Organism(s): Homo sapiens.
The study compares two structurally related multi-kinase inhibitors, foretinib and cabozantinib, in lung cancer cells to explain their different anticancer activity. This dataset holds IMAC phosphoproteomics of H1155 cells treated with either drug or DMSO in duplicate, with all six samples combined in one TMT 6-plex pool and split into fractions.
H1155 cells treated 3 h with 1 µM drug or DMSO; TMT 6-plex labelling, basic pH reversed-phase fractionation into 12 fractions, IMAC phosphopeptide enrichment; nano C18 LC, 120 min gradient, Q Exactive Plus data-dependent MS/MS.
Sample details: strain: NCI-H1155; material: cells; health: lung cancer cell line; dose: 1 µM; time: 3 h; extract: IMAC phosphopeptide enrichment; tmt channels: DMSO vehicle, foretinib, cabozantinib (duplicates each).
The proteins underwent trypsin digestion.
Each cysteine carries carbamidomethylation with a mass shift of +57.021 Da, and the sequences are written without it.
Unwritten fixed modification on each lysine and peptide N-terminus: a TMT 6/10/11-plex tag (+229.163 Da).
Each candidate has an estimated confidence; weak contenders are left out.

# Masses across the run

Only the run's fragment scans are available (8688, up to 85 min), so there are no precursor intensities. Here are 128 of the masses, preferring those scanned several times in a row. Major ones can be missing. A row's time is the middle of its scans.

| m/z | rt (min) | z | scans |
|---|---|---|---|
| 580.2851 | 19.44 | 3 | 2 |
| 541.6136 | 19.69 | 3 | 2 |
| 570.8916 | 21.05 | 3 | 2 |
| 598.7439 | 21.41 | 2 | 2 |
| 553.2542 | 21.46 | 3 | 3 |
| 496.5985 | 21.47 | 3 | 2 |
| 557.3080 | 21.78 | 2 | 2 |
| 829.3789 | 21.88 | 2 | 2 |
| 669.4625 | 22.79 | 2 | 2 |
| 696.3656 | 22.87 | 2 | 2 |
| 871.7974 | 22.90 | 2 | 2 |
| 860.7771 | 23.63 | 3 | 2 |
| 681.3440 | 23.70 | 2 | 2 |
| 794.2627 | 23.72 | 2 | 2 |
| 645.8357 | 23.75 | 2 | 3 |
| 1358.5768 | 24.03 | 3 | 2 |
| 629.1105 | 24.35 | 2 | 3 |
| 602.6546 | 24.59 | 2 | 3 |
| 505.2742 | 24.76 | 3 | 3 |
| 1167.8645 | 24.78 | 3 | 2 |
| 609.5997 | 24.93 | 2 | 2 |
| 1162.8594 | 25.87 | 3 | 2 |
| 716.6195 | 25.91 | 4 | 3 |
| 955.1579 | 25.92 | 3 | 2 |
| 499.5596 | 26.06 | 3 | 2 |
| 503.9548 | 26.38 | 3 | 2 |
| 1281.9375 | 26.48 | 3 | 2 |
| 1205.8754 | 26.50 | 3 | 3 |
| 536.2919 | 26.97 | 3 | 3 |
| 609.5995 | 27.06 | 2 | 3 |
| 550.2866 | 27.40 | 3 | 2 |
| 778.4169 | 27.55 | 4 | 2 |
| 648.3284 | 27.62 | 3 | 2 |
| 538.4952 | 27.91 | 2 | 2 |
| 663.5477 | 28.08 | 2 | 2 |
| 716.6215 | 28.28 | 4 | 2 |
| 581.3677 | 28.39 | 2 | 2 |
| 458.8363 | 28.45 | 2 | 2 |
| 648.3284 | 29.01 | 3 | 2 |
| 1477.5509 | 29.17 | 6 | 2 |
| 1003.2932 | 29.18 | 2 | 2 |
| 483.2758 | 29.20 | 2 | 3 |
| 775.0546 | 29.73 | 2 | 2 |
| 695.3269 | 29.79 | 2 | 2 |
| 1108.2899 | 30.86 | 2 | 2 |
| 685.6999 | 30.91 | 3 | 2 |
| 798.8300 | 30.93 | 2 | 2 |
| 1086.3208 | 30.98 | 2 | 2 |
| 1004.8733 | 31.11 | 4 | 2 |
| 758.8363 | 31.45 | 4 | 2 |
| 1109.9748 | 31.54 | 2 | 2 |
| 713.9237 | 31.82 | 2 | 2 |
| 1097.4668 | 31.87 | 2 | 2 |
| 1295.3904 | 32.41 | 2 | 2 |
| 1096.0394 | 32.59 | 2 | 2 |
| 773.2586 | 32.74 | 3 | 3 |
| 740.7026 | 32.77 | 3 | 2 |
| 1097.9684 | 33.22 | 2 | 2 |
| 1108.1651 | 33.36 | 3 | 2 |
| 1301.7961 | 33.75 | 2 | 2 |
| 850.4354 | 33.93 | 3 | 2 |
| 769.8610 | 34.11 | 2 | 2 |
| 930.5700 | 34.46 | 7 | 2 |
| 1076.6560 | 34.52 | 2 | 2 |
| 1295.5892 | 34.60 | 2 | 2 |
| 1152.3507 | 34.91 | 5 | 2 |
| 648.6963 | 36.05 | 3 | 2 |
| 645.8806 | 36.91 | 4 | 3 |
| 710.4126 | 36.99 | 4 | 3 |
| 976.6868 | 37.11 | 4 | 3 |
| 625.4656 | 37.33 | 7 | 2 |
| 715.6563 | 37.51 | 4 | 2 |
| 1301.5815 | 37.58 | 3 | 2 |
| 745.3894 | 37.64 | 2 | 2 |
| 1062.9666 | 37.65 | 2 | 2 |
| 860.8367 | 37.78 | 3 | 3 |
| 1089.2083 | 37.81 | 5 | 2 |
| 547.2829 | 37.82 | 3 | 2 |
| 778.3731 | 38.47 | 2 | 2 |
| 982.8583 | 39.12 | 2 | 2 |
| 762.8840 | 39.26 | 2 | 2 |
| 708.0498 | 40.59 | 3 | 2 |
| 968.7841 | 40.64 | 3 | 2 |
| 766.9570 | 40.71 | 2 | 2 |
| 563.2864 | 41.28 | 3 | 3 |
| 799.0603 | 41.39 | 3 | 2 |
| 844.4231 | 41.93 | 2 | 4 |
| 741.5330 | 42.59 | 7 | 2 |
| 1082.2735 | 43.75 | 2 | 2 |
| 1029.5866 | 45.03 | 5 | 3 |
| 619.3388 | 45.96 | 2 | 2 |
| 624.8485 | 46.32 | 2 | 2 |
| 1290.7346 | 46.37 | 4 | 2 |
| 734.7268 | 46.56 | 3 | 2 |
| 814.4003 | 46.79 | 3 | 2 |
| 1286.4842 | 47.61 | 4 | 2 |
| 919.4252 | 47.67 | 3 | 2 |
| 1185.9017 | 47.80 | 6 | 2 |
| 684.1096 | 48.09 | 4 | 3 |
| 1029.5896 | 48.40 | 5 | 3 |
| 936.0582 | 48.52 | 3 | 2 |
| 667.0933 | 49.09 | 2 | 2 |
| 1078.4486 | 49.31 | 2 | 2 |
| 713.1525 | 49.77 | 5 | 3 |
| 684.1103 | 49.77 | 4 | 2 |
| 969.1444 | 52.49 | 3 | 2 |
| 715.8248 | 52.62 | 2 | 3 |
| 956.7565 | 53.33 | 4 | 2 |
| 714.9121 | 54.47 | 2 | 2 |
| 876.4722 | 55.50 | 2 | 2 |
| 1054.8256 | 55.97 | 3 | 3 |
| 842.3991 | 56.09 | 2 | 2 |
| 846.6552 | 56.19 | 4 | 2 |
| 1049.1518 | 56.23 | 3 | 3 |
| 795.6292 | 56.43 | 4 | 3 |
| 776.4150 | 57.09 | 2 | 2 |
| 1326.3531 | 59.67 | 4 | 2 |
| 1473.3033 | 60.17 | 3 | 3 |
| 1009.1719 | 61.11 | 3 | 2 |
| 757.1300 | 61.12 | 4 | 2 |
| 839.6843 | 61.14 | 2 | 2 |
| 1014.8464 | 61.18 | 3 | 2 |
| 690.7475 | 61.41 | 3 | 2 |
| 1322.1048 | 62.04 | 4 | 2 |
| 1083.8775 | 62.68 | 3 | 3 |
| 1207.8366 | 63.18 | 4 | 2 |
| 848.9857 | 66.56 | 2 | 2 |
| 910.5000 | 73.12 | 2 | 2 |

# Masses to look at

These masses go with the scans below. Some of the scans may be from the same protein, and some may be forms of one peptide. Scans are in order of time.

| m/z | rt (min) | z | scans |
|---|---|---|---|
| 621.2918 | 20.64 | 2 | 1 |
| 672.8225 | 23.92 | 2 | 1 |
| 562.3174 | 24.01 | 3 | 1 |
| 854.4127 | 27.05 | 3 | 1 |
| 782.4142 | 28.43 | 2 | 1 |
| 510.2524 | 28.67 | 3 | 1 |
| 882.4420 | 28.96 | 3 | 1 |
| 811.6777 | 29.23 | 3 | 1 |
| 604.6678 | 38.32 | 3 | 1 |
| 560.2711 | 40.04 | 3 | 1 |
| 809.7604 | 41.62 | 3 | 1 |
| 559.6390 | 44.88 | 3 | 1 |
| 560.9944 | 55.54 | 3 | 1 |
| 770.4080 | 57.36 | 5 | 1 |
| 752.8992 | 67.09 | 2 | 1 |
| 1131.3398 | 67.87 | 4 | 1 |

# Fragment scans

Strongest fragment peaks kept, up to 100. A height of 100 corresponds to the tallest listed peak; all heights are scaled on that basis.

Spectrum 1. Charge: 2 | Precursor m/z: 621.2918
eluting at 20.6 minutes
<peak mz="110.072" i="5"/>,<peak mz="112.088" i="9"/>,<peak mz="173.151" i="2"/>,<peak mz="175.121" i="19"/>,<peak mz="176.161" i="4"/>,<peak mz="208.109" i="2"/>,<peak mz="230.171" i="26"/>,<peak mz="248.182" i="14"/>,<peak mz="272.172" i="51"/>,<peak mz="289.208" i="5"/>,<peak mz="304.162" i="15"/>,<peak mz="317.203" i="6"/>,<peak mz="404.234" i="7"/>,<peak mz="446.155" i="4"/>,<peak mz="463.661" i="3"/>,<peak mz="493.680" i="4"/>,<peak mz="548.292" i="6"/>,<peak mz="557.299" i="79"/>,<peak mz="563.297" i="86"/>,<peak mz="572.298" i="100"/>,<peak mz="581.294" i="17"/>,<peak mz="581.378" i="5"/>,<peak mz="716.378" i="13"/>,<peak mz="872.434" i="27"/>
Peak identities: 572.298 = precursor-H3PO4^2 | 272.172 = y2 | 872.434 = b8-H3PO4 | 230.171 = intact tag | 175.121 = y1 | 716.378 = b6 | 112.088 = imm(R-NH3) | 404.234 = b2 | 317.203 = b1 | 289.208 = a1
Putative peptide: SSPSGASS[Phospho]PR (confidence 0.95)
Protein: E3 ubiquitin-protein ligase MYCBP2 (MYCBP2, O75592)

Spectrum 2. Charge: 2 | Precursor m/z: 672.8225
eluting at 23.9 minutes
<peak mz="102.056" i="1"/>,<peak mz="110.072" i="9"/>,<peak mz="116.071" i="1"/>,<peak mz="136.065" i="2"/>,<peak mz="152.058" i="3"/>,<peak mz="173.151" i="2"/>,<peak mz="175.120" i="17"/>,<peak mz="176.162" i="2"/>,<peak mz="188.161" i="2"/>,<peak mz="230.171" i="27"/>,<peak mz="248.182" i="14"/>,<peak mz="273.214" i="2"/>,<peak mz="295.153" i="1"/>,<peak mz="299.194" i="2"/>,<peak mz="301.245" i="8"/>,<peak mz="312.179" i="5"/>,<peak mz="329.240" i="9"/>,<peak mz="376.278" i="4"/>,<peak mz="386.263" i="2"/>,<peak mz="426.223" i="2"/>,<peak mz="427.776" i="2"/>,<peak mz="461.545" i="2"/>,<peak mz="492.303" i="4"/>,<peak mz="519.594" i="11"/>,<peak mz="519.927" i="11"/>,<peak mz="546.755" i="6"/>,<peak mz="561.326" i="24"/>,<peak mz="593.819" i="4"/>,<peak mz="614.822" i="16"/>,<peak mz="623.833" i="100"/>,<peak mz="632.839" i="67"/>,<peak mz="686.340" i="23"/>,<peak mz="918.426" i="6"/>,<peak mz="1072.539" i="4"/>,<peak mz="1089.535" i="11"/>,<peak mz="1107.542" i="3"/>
Peak identities: 623.833 = precursor-H3PO4^2 | 230.171 = intact tag | 561.326 = b3-H3PO4 | 686.340 = y5 | 175.120 = y1 | 329.240 = b1 | 110.072 = imm(H) | 301.245 = a1 | 918.426 = y7-H3PO4 | 312.179 = y2 | 1072.539 = b7-H3PO4 | 492.303 = b2 | 426.223 = y3 | 295.153 = y2-NH3
Putative peptide: VYS[Phospho]PYNHR (confidence 0.99)
Protein: E3 ubiquitin-protein ligase Topors (TOPORS, Q9NS56)

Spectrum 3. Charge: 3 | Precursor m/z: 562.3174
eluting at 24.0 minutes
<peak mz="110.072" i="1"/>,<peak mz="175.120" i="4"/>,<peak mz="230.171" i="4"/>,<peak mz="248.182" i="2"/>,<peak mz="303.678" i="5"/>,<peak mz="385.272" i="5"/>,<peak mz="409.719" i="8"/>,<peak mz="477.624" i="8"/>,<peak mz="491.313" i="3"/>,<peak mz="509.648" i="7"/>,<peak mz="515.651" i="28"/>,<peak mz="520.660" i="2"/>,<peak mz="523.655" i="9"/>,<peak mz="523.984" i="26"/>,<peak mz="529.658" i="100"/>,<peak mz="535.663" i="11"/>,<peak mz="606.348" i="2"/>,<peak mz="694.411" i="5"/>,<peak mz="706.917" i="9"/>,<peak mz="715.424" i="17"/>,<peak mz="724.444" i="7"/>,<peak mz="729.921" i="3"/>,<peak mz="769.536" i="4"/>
Peak identities: 529.658 = precursor-H3PO4^3 | 706.917 = b8-H3PO4^2 | 409.719 = y6^2 | 303.678 = y4^2 | 385.272 = b3-H3PO4^2 | 175.120 = y1 | 230.171 = intact tag | 769.536 = b3-H3PO4 | 491.313 = b5-H3PO4^2 | 606.348 = y4
Putative peptide: KLS[Phospho]PDRFQR (confidence 0.90)
Protein: Alpha-protein kinase 3 (ALPK3, Q96L96)

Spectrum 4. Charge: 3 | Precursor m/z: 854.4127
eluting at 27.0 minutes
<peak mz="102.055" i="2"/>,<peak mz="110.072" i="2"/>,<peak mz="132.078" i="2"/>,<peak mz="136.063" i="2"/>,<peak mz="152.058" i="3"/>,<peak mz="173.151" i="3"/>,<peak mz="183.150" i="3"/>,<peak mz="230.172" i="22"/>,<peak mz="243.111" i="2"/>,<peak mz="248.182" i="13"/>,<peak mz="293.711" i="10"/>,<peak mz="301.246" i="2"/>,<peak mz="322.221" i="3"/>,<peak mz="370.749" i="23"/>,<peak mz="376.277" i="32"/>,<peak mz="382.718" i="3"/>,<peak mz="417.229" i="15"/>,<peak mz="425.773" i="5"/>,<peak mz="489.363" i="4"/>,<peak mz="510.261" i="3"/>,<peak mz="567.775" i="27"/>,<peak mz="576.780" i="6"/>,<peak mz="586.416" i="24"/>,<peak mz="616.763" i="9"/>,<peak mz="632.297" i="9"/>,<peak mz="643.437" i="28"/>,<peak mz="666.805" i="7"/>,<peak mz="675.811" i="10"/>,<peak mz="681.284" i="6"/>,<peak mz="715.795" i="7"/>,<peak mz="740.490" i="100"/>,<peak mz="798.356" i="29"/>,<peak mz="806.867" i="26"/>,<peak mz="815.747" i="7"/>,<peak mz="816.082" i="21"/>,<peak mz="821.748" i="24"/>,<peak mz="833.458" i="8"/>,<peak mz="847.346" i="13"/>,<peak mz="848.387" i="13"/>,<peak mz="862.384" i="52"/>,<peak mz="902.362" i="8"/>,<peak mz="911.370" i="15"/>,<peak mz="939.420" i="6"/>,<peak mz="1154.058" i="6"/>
Peak identities: 740.490 = y5 | 862.384 = b13-H3PO4^2 | 376.277 = y1 | 798.356 = b12-H3PO4^2 | 643.437 = y4 | 567.775 = b8-H3PO4^2 | 586.416 = y3 | 821.748 = precursor-H3PO4^3 | 370.749 = y5^2 | 230.172 = intact tag | 417.229 = b5-H3PO4^2 | 911.370 = b13^2 | 847.346 = b12^2 | 675.811 = b10-H3PO4^2 | 293.711 = y3^2 | 616.763 = b8^2 | 632.297 = b9-H3PO4^2 | 833.458 = b5-H3PO4 | 902.362 = b13-H2O^2 | 715.795 = b10-H2O^2 | 939.420 = b15-H3PO4^2 | 681.284 = b9^2 | 489.363 = y2 | 510.261 = b7-H3PO4^2 | 382.718 = b4^2 | 322.221 = y4^2 | 243.111 = int. NQ | 102.055 = imm(E)
Putative peptide: YRSQS[Phospho]GEDESMNQPGPIK (confidence 0.95)
Protein: Peroxisomal ATPase PEX1 (PEX1, O43933)

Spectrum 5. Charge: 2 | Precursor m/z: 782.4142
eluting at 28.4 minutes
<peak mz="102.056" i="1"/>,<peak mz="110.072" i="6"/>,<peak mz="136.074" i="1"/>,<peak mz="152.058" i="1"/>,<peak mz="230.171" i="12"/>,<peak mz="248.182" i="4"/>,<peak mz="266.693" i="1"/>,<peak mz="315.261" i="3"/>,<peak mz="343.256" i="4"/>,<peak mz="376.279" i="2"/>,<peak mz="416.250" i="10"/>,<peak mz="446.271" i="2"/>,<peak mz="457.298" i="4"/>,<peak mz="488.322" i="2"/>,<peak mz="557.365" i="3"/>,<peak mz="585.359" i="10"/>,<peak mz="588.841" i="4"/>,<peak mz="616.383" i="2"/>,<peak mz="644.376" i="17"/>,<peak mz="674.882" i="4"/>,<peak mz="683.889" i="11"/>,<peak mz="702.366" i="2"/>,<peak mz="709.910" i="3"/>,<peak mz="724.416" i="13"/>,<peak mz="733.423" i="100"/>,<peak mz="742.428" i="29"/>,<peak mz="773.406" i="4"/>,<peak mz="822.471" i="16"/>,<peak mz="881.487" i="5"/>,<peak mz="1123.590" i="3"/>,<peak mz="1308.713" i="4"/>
Peak identities: 733.423 = precursor-H3PO4^2 | 644.376 = y6 | 822.471 = b6-H3PO4 | 230.171 = intact tag | 585.359 = b3 | 881.487 = y9-H3PO4 | 457.298 = b2 | 343.256 = b1 | 674.882 = b11-H3PO4^2 | 773.406 = precursor-H2O^2 | 588.841 = b9-H3PO4^2 | 557.365 = a3 | 1123.590 = y11-H3PO4 | 315.261 = a1 | 446.271 = y4
Putative peptide: LNQPGT[Phospho]PTRTAV (confidence 0.99)
Protein: Dual specificity mitogen-activated protein kinase kinase 2 (MAP2K2, P36507)

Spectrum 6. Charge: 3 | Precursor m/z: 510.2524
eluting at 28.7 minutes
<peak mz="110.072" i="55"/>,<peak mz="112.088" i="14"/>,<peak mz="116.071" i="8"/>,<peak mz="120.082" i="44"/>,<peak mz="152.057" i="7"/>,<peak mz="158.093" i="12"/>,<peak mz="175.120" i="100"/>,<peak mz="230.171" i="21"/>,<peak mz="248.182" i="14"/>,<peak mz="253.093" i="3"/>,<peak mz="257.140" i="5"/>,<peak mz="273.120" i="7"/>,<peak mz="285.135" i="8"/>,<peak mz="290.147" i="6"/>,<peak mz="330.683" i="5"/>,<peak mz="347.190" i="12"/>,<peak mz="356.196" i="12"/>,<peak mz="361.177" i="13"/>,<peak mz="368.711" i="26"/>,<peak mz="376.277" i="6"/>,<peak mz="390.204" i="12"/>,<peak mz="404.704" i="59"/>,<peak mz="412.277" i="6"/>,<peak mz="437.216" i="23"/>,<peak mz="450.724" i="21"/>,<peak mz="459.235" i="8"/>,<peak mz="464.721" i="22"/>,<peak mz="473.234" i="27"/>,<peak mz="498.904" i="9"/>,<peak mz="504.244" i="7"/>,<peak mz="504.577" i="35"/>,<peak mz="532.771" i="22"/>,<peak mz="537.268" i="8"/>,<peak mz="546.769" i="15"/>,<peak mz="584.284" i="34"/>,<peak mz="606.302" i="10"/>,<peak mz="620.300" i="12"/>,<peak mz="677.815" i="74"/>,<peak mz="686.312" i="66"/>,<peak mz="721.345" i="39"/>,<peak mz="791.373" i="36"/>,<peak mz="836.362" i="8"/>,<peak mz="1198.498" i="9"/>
Peak identities: 175.120 = y1 | 677.815 = b8^2 | 404.704 = b4^2 | 110.072 = imm(H) | 120.082 = imm(F) | 721.345 = y5 | 791.373 = b4-NH3 | 504.577 = precursor-NH3^3 | 584.284 = y4 | 473.234 = b5^2 | 437.216 = y3 | 464.721 = b5-NH3^2 | 230.171 = intact tag | 546.769 = b6^2 | 112.088 = imm(R-NH3) | 361.177 = y5^2 | 347.190 = b3^2 | 158.093 = y1-NH3 | 390.204 = b1 | 620.300 = b7^2 | 285.135 = int. HF | 537.268 = b2 | 504.244 = precursor-H2O^3 | 273.120 = y2-NH3 | 290.147 = y2 | 257.140 = int. HF-CO | 253.093 = int. DH
Putative peptide: CFRDHFFDR (confidence 0.99)
Protein: Asparagine--tRNA ligase, cytoplasmic (NARS1, O43776)

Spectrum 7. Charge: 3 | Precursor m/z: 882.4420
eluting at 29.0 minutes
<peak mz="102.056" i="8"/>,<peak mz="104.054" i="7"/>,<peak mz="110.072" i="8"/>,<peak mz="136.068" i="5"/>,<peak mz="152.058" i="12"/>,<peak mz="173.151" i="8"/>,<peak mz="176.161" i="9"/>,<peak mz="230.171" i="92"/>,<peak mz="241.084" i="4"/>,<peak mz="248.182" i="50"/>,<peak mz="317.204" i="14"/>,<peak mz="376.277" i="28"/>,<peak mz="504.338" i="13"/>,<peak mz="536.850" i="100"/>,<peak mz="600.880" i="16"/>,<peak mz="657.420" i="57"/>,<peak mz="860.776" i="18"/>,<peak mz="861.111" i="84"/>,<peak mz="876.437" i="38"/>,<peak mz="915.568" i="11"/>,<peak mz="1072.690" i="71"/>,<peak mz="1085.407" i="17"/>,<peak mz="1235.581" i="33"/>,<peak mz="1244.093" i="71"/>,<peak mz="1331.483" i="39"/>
Peak identities: 536.850 = y5^2 | 230.171 = intact tag | 861.111 = precursor-CH4SO^3 M+1 | 1072.690 = y5 | 657.420 = y7^2 | 1331.483 = b9 | 876.437 = precursor-NH3^3 | 376.277 = y1 | 860.776 = precursor-CH4SO^3 | 600.880 = y6^2 | 317.204 = b1 | 504.338 = y2 | 102.056 = imm(E) | 104.054 = imm(M)
Putative peptide: SYEDDDDM[Oxidation]DLQPNKQK picked at isotope +1 (confidence 0.90)
Protein: Mini-chromosome maintenance complex-binding protein (MCMBP, Q9BTE3)

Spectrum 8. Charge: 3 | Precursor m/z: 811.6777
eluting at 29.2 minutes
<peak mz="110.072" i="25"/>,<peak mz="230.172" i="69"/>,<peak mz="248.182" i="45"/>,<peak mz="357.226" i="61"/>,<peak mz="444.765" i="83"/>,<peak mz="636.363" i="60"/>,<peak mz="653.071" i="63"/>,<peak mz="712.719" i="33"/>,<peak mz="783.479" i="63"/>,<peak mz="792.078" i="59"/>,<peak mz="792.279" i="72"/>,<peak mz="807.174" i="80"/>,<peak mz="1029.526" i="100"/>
Peak identities: -
Putative peptide: unassigned

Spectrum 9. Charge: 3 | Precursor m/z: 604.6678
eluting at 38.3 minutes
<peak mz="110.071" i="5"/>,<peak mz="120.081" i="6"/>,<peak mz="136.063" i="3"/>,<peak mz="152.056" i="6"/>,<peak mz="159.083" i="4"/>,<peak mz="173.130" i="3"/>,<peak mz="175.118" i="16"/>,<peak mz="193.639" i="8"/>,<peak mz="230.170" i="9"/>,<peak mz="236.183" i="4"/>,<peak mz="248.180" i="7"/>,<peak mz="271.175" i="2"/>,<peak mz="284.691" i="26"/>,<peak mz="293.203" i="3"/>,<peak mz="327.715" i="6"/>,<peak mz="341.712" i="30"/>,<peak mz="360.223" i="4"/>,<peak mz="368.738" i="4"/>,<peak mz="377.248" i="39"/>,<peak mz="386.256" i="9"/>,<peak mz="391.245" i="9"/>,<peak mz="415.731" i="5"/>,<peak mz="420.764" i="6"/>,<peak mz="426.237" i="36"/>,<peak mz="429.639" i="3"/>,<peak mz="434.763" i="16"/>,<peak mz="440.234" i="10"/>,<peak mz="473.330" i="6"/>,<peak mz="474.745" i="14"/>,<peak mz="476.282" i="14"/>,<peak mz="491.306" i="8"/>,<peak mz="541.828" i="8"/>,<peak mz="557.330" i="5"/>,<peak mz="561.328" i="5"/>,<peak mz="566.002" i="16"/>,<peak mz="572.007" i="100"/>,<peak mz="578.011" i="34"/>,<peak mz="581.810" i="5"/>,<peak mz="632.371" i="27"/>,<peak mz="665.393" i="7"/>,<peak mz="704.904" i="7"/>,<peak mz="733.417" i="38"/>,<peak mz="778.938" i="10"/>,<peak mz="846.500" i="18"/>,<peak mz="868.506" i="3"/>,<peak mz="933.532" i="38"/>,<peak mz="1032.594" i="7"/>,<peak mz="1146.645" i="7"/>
Peak identities: 572.007 = precursor-H3PO4^3 | 933.532 = y9 | 733.417 = y7 | 341.712 = b4-H3PO4^2 | 632.371 = y6 | 284.691 = b3-H3PO4^2 | 846.500 = y8 | 175.118 = y1 | 434.763 = b6-H3PO4^2 | 474.745 = b6-H2O^2 | 476.282 = y4 | 440.234 = b5^2 | 230.170 = intact tag | 391.245 = b5-H3PO4^2 | 491.306 = b7-H3PO4^2 | 193.639 = b1^2 | 541.828 = b8-H3PO4^2 | 1032.594 = y10 | 1146.645 = y11 | 581.810 = b8-H2O^2 | 271.175 = y2-NH3
Putative peptide: RLS[Phospho]NVSLTGVSTIR (confidence 0.99)
Protein: Serine/threonine-protein kinase D1 (PRKD1, Q15139)

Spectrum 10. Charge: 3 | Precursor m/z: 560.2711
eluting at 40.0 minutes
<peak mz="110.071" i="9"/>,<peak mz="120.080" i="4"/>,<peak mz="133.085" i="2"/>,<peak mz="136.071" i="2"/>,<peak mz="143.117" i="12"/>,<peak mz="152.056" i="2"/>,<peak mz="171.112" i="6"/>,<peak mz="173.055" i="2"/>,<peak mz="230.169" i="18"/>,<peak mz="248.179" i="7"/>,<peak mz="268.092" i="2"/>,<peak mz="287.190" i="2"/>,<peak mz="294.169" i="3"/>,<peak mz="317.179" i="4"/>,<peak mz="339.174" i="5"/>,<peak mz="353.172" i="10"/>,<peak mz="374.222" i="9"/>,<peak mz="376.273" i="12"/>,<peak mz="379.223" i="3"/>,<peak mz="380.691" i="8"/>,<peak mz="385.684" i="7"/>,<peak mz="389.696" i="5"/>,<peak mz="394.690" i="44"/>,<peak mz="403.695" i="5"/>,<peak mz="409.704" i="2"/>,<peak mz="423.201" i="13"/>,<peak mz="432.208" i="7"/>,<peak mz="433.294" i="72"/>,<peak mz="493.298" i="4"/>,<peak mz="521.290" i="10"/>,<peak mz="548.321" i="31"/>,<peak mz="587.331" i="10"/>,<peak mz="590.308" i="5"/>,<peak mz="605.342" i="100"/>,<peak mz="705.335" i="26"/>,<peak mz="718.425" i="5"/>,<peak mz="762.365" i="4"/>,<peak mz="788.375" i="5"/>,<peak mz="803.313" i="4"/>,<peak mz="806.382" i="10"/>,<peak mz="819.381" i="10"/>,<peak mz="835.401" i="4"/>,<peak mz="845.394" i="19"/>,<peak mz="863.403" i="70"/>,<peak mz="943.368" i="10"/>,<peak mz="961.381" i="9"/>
Peak identities: 605.342 = y4 | 433.294 = y2 | 863.403 = b7-H3PO4 | 548.321 = y3 | 705.335 = b5-H3PO4 | 230.169 = intact tag | 143.117 = int. GL-CO | 376.273 = y1 | 521.290 = b3 | 943.368 = b7-H2O | 806.382 = b6-H3PO4 | 587.331 = y4-H2O | 961.381 = b7 | 374.222 = b2 | 171.112 = int. GL | 590.308 = b4-H3PO4 | 718.425 = y5 | 120.080 = imm(F) | 493.298 = a3 | 803.313 = b5 | 294.169 = y4-H2O^2 | 379.223 = y6-H2O^2 | 173.055 = int. GD | 287.190 = b1
Putative peptide: GSFS[Phospho]DTGLGDGK (confidence 0.99)
Protein: Thyroid hormone receptor-associated protein 3 (THRAP3, Q9Y2W1)

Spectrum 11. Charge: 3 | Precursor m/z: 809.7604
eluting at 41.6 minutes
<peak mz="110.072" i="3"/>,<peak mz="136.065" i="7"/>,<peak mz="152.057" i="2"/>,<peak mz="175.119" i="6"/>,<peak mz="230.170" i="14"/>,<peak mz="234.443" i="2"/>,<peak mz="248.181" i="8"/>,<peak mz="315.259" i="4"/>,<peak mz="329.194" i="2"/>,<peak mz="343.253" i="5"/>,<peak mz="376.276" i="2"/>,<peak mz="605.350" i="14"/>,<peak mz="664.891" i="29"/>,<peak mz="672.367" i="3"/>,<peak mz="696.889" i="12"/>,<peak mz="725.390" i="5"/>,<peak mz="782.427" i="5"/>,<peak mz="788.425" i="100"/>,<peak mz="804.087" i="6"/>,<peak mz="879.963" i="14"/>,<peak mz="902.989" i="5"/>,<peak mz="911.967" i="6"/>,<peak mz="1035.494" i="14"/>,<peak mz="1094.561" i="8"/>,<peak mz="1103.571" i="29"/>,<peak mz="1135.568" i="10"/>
Peak identities: 788.425 = precursor-CH4SO^3 | 664.891 = y10-CH4SO^2 | 879.963 = y14-CH4SO^2 | 230.170 = intact tag | 1035.494 = b7 | 605.350 = b3 | 696.889 = y10^2 | 804.087 = precursor-NH3^3 | 911.967 = y14^2 | 175.119 = y1 | 343.253 = b1 | 725.390 = b9^2 | 902.989 = b12^2 | 315.259 = a1 | 672.367 = y6-CH4SO | 329.194 = y3-CH4SO
Putative peptide: LFDSNNDGKLELTEM[Oxidation]AR (confidence 0.90)
Protein: Calbindin (CALB1, P05937)

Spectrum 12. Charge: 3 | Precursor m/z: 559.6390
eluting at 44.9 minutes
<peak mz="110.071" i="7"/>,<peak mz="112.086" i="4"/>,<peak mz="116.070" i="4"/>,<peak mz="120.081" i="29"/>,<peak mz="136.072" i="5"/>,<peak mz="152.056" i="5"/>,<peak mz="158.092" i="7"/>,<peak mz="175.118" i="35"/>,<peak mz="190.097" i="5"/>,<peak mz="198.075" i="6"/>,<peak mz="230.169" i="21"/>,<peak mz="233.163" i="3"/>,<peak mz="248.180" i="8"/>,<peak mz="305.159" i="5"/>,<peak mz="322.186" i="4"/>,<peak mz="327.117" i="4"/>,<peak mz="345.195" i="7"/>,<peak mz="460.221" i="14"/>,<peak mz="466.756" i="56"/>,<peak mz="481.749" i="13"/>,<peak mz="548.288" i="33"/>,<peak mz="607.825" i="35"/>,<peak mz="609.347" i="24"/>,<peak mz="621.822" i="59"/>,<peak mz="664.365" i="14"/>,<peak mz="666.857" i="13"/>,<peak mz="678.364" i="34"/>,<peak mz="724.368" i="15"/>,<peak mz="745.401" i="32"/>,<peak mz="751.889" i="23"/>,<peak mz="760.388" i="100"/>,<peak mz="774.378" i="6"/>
Peak identities: 621.822 = b6^2 | 466.756 = b4^2 | 175.118 = y1 | 678.364 = b7^2 | 548.288 = b5^2 | 745.401 = y5 | 120.081 = imm(F) | 609.347 = y7^2 | 230.169 = intact tag | 460.221 = b2 | 666.857 = y8^2 | 158.092 = y1-NH3 | 345.195 = b1 | 305.159 = y2-NH3 | 112.086 = imm(R-NH3) | 322.186 = y2
Putative peptide: DDKDYFLFR (confidence 0.99)
Protein: 10 kDa heat shock protein, mitochondrial (HSPE1, P61604)

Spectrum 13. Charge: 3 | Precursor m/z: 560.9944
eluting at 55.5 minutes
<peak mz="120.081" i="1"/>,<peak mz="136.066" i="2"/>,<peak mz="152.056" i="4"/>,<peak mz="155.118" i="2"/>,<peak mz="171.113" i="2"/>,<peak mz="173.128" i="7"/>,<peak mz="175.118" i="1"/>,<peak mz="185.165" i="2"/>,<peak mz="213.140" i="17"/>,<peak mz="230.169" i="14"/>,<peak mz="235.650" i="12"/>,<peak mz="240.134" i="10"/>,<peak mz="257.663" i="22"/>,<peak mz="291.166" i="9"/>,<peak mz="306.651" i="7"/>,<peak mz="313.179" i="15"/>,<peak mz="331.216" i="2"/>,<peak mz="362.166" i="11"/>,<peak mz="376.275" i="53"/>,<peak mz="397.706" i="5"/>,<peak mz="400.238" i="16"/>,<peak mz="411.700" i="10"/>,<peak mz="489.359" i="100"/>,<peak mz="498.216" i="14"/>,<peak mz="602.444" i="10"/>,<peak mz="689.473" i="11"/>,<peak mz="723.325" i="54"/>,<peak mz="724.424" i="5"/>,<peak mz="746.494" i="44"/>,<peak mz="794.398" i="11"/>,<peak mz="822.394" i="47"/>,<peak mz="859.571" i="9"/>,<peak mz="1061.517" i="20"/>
Peak identities: 489.359 = y2 | 723.325 = b4 | 376.275 = y1 | 822.394 = b5 | 746.494 = y5 | 1061.517 = b8-H2O | 400.238 = b2-H3PO4 | 230.169 = intact tag | 498.216 = b2 | 689.473 = y4 | 794.398 = a5 | 602.444 = y3 | 859.571 = y6 | 724.424 = b5-H3PO4 | 331.216 = b1 | 171.113 = int. LG
Putative peptide: TS[Phospho]PQVLGSILK (confidence 0.99)
Protein: FMR1-interacting protein NUFIP2 (NUFIP2, Q7Z417)

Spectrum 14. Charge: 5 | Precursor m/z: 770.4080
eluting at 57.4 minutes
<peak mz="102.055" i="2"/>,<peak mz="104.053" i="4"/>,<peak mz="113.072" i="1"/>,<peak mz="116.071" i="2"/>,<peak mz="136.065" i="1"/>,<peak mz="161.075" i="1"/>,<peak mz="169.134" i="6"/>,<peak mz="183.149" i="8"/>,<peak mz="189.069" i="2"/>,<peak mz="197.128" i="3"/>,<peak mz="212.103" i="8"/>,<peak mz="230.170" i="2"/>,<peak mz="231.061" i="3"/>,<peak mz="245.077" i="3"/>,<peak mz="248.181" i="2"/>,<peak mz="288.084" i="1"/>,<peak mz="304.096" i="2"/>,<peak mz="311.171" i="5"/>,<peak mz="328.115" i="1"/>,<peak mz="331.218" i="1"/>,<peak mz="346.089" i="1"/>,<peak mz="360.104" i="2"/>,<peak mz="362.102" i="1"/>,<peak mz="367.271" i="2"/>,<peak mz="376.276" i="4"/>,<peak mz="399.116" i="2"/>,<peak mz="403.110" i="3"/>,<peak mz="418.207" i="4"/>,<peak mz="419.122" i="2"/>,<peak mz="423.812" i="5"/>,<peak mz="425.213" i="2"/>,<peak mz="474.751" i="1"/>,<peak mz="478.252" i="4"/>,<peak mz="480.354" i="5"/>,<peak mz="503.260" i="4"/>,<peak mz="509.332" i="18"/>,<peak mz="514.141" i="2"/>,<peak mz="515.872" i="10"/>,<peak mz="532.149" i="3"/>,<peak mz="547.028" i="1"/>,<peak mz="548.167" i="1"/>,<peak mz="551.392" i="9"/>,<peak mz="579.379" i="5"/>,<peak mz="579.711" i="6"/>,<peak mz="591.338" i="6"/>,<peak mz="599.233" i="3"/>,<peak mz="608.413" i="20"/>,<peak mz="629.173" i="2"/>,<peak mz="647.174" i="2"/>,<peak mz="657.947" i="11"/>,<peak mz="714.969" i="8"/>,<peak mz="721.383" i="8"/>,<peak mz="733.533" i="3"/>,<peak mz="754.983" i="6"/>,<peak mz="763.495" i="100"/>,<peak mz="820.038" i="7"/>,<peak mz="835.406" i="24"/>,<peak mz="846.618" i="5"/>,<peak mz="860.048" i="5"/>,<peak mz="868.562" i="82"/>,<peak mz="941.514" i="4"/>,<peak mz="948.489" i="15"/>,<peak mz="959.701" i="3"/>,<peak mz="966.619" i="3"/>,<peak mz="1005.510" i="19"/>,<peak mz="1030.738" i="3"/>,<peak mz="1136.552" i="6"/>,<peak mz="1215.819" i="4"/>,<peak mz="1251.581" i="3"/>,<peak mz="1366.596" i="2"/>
Peak identities: 1136.552 = b8-NH3 | 480.354 = y4^2 | 423.812 = y3^2 | 846.618 = y3 | 376.276 = y1 | 104.053 = imm(M) | 959.701 = y4 | 733.533 = y2 | 230.170 = intact tag | 102.055 = imm(E) | 367.271 = y2^2
Putative peptide: M[Oxidation]NLAIALT[Phospho]AARYGAATANYMEVVS[Phospho]LLKK picked at isotope +1 (confidence 0.10); or M[Oxidation]NLAIALTAARYGAAT[Phospho]ANYMEVVS[Phospho]LLKK picked at isotope +1 (confidence 0.05); or M[Oxidation]NLAIALTAARY[Phospho]GAATANYMEVVS[Phospho]LLKK picked at isotope +1 (confidence 0.05); or M[Oxidation]NLAIALTAARYGAATANY[Phospho]MEVVS[Phospho]LLKK picked at isotope +1 (confidence 0.05)
The peaks do not settle the modification site.
Protein: Glycerol-3-phosphate dehydrogenase, mitochondrial (GPD2, P43304), if the peptide is right

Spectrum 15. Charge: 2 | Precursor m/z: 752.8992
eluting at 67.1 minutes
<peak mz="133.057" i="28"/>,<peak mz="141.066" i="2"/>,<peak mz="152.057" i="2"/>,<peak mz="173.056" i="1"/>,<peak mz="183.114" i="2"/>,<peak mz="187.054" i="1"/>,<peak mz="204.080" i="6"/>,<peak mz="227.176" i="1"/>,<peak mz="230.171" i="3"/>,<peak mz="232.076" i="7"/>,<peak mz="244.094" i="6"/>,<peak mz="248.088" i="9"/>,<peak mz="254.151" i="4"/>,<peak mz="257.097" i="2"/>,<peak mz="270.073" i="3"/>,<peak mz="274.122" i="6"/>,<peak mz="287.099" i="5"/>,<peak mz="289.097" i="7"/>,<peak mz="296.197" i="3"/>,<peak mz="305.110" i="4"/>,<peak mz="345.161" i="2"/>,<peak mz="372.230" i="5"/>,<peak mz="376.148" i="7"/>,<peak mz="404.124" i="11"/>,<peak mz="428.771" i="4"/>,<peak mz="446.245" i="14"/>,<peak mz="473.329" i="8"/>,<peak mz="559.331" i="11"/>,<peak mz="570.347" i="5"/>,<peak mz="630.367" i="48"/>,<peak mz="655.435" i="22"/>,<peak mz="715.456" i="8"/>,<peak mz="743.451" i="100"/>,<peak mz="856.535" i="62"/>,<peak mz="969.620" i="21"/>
Peak identities: 743.451 = b5 | 856.535 = b6 | 630.367 = b4 | 969.620 = b7 | 446.245 = b2 | 559.331 = b3 | 404.124 = int. CAGD | 248.088 = y2 | 715.456 = a5 | 232.076 = int. CA | 376.148 = y4 | 289.097 = int. CAG | 204.080 = int. CA-CO | 274.122 = int. LC | 244.094 = int. AGD | 287.099 = y3-H2O | 305.110 = y3 | 230.171 = intact tag | 345.161 = int. LCA | 173.056 = int. GD | 227.176 = int. LI
Putative peptide: TDLALILCAGDN (confidence 0.99)
Protein: Calbindin (CALB1, P05937)

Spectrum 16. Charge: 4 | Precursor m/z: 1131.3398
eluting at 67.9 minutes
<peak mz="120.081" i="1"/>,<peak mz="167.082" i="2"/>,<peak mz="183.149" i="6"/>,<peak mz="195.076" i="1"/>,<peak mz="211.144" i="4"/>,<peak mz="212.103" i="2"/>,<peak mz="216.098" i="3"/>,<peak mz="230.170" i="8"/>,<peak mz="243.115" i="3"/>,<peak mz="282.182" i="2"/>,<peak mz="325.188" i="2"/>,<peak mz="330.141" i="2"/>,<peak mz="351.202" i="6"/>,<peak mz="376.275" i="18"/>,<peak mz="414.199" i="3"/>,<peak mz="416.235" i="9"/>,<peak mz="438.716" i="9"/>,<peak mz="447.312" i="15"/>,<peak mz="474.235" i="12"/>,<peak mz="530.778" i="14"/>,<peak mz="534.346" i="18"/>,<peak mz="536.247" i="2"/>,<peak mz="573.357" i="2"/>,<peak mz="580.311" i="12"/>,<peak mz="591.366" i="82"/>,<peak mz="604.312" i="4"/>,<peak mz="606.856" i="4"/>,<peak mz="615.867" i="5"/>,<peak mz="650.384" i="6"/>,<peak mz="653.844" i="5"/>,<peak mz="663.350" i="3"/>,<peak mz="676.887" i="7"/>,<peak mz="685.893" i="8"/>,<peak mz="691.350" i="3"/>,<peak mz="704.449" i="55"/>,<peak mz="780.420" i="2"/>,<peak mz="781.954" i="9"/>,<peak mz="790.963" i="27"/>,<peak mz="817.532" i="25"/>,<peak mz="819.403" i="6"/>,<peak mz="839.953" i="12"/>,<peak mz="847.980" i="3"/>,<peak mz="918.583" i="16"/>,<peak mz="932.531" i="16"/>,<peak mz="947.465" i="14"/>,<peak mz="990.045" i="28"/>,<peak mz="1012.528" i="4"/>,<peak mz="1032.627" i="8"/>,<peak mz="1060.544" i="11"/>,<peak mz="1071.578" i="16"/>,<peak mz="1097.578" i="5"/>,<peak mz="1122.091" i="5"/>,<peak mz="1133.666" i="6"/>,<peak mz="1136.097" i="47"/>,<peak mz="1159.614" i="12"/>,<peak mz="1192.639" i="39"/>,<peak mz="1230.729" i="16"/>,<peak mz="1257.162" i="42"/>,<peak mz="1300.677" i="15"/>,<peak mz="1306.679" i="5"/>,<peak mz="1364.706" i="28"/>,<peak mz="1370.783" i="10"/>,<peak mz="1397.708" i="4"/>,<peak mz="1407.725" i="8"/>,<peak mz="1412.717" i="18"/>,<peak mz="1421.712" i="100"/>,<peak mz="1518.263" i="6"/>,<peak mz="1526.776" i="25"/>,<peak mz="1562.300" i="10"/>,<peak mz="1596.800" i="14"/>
Peak identities: 591.366 = y4 | 704.449 = y5 | 1136.097 = b17^2 | 1257.162 = b19^2 | 1192.639 = b18^2 | 990.045 = b15^2 | 1364.706 = b21^2 | 790.963 = y14-H3PO4^2 | 817.532 = y6 | 376.275 = y1 | 534.346 = y3 | 1412.717 = b22-H2O^2 | 918.583 = y7 | 932.531 = b14^2 | 1230.729 = y10 | 1071.578 = b16^2 | 447.312 = y2 | 1300.677 = b20^2 | 947.465 = b8 | 839.953 = y14^2 | 1159.614 = b10 | 1060.544 = b9 | 1562.300 = b25^2 | 1370.783 = y12-H3PO4 | 416.235 = b2 | 230.170 = intact tag | 685.893 = y12-H3PO4^2 | 1032.627 = y8 | 650.384 = y11-H3PO4^2 | 183.149 = int. PL-CO | 819.403 = b6 | 1133.666 = y9 | 1306.679 = b11 | 615.867 = y10^2 | 211.144 = int. PL | 604.312 = b4 | 606.856 = y10-H2O^2 | 1397.708 = y11 | 663.350 = a5 | 847.980 = y15-H3PO4^2 | 216.098 = int. SQ | 691.350 = b5 | 414.199 = int. PTNT | 573.357 = y4-H2O | 325.188 = int. NPL | 330.141 = int. SQN | 212.103 = int. NP | 282.182 = int. PLA | 120.081 = imm(F)
Putative peptide: ADTSSQGALVFLSKDYEIESQNPLAS[Phospho]PTNTLLGSAK picked at isotope +2 (confidence 0.95)
Protein: FMR1-interacting protein NUFIP2 (NUFIP2, Q7Z417)

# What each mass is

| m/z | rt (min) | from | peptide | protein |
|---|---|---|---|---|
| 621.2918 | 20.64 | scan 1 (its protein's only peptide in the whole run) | SSPSGASS[Phospho]PR | MYCBP2 (rests on one peptide) |
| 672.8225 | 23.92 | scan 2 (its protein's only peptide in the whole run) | VYS[Phospho]PYNHR | TOPORS (rests on one peptide) |
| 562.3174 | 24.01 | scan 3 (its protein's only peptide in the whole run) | KLS[Phospho]PDRFQR | ALPK3 (rests on one peptide) |
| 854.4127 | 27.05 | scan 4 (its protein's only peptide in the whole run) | YRSQS[Phospho]GEDESMNQPGPIK | PEX1 (rests on one peptide) |
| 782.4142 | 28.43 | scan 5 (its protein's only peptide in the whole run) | LNQPGT[Phospho]PTRTAV | MAP2K2 (rests on one peptide) |
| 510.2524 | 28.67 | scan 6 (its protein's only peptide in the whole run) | CFRDHFFDR | NARS1 (rests on one peptide) |
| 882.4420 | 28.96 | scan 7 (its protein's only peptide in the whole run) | SYEDDDDM[Oxidation]DLQPNKQK picked at isotope +1 | MCMBP (rests on one peptide) |
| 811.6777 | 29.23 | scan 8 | unassigned | - |
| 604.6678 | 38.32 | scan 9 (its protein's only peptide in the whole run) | RLS[Phospho]NVSLTGVSTIR | PRKD1 (rests on one peptide) |
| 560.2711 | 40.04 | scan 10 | GSFS[Phospho]DTGLGDGK | THRAP3 |
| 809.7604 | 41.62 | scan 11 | LFDSNNDGKLELTEM[Oxidation]AR | CALB1 |
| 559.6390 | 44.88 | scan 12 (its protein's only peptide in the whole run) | DDKDYFLFR | HSPE1 (rests on one peptide) |
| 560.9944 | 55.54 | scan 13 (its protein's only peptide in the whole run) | TS[Phospho]PQVLGSILK | NUFIP2 (rests on one peptide) |
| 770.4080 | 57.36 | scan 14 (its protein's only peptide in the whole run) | M[Oxidation]NLAIALT[Phospho]AARYGAATANYMEVVS[Phospho]LLKK picked at isotope +1 (only a guess) | GPD2, if the peptide is right (rests on one peptide) |
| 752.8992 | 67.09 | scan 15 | TDLALILCAGDN | CALB1 |
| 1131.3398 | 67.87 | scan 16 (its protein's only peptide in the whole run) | ADTSSQGALVFLSKDYEIESQNPLAS[Phospho]PTNTLLGSAK picked at isotope +2 | NUFIP2 (rests on one peptide) |

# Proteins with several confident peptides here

- Scans 11 and 15: 2 peptides of Calbindin (CALB1, P05937). These scans cover residues 153-169 and 250-261 of its 261 residues.
- Scans 13 and 16: 2 peptides of FMR1-interacting protein NUFIP2 (NUFIP2, Q7Z417). These scans cover residues 571-581 and 604-639 of its 695 residues.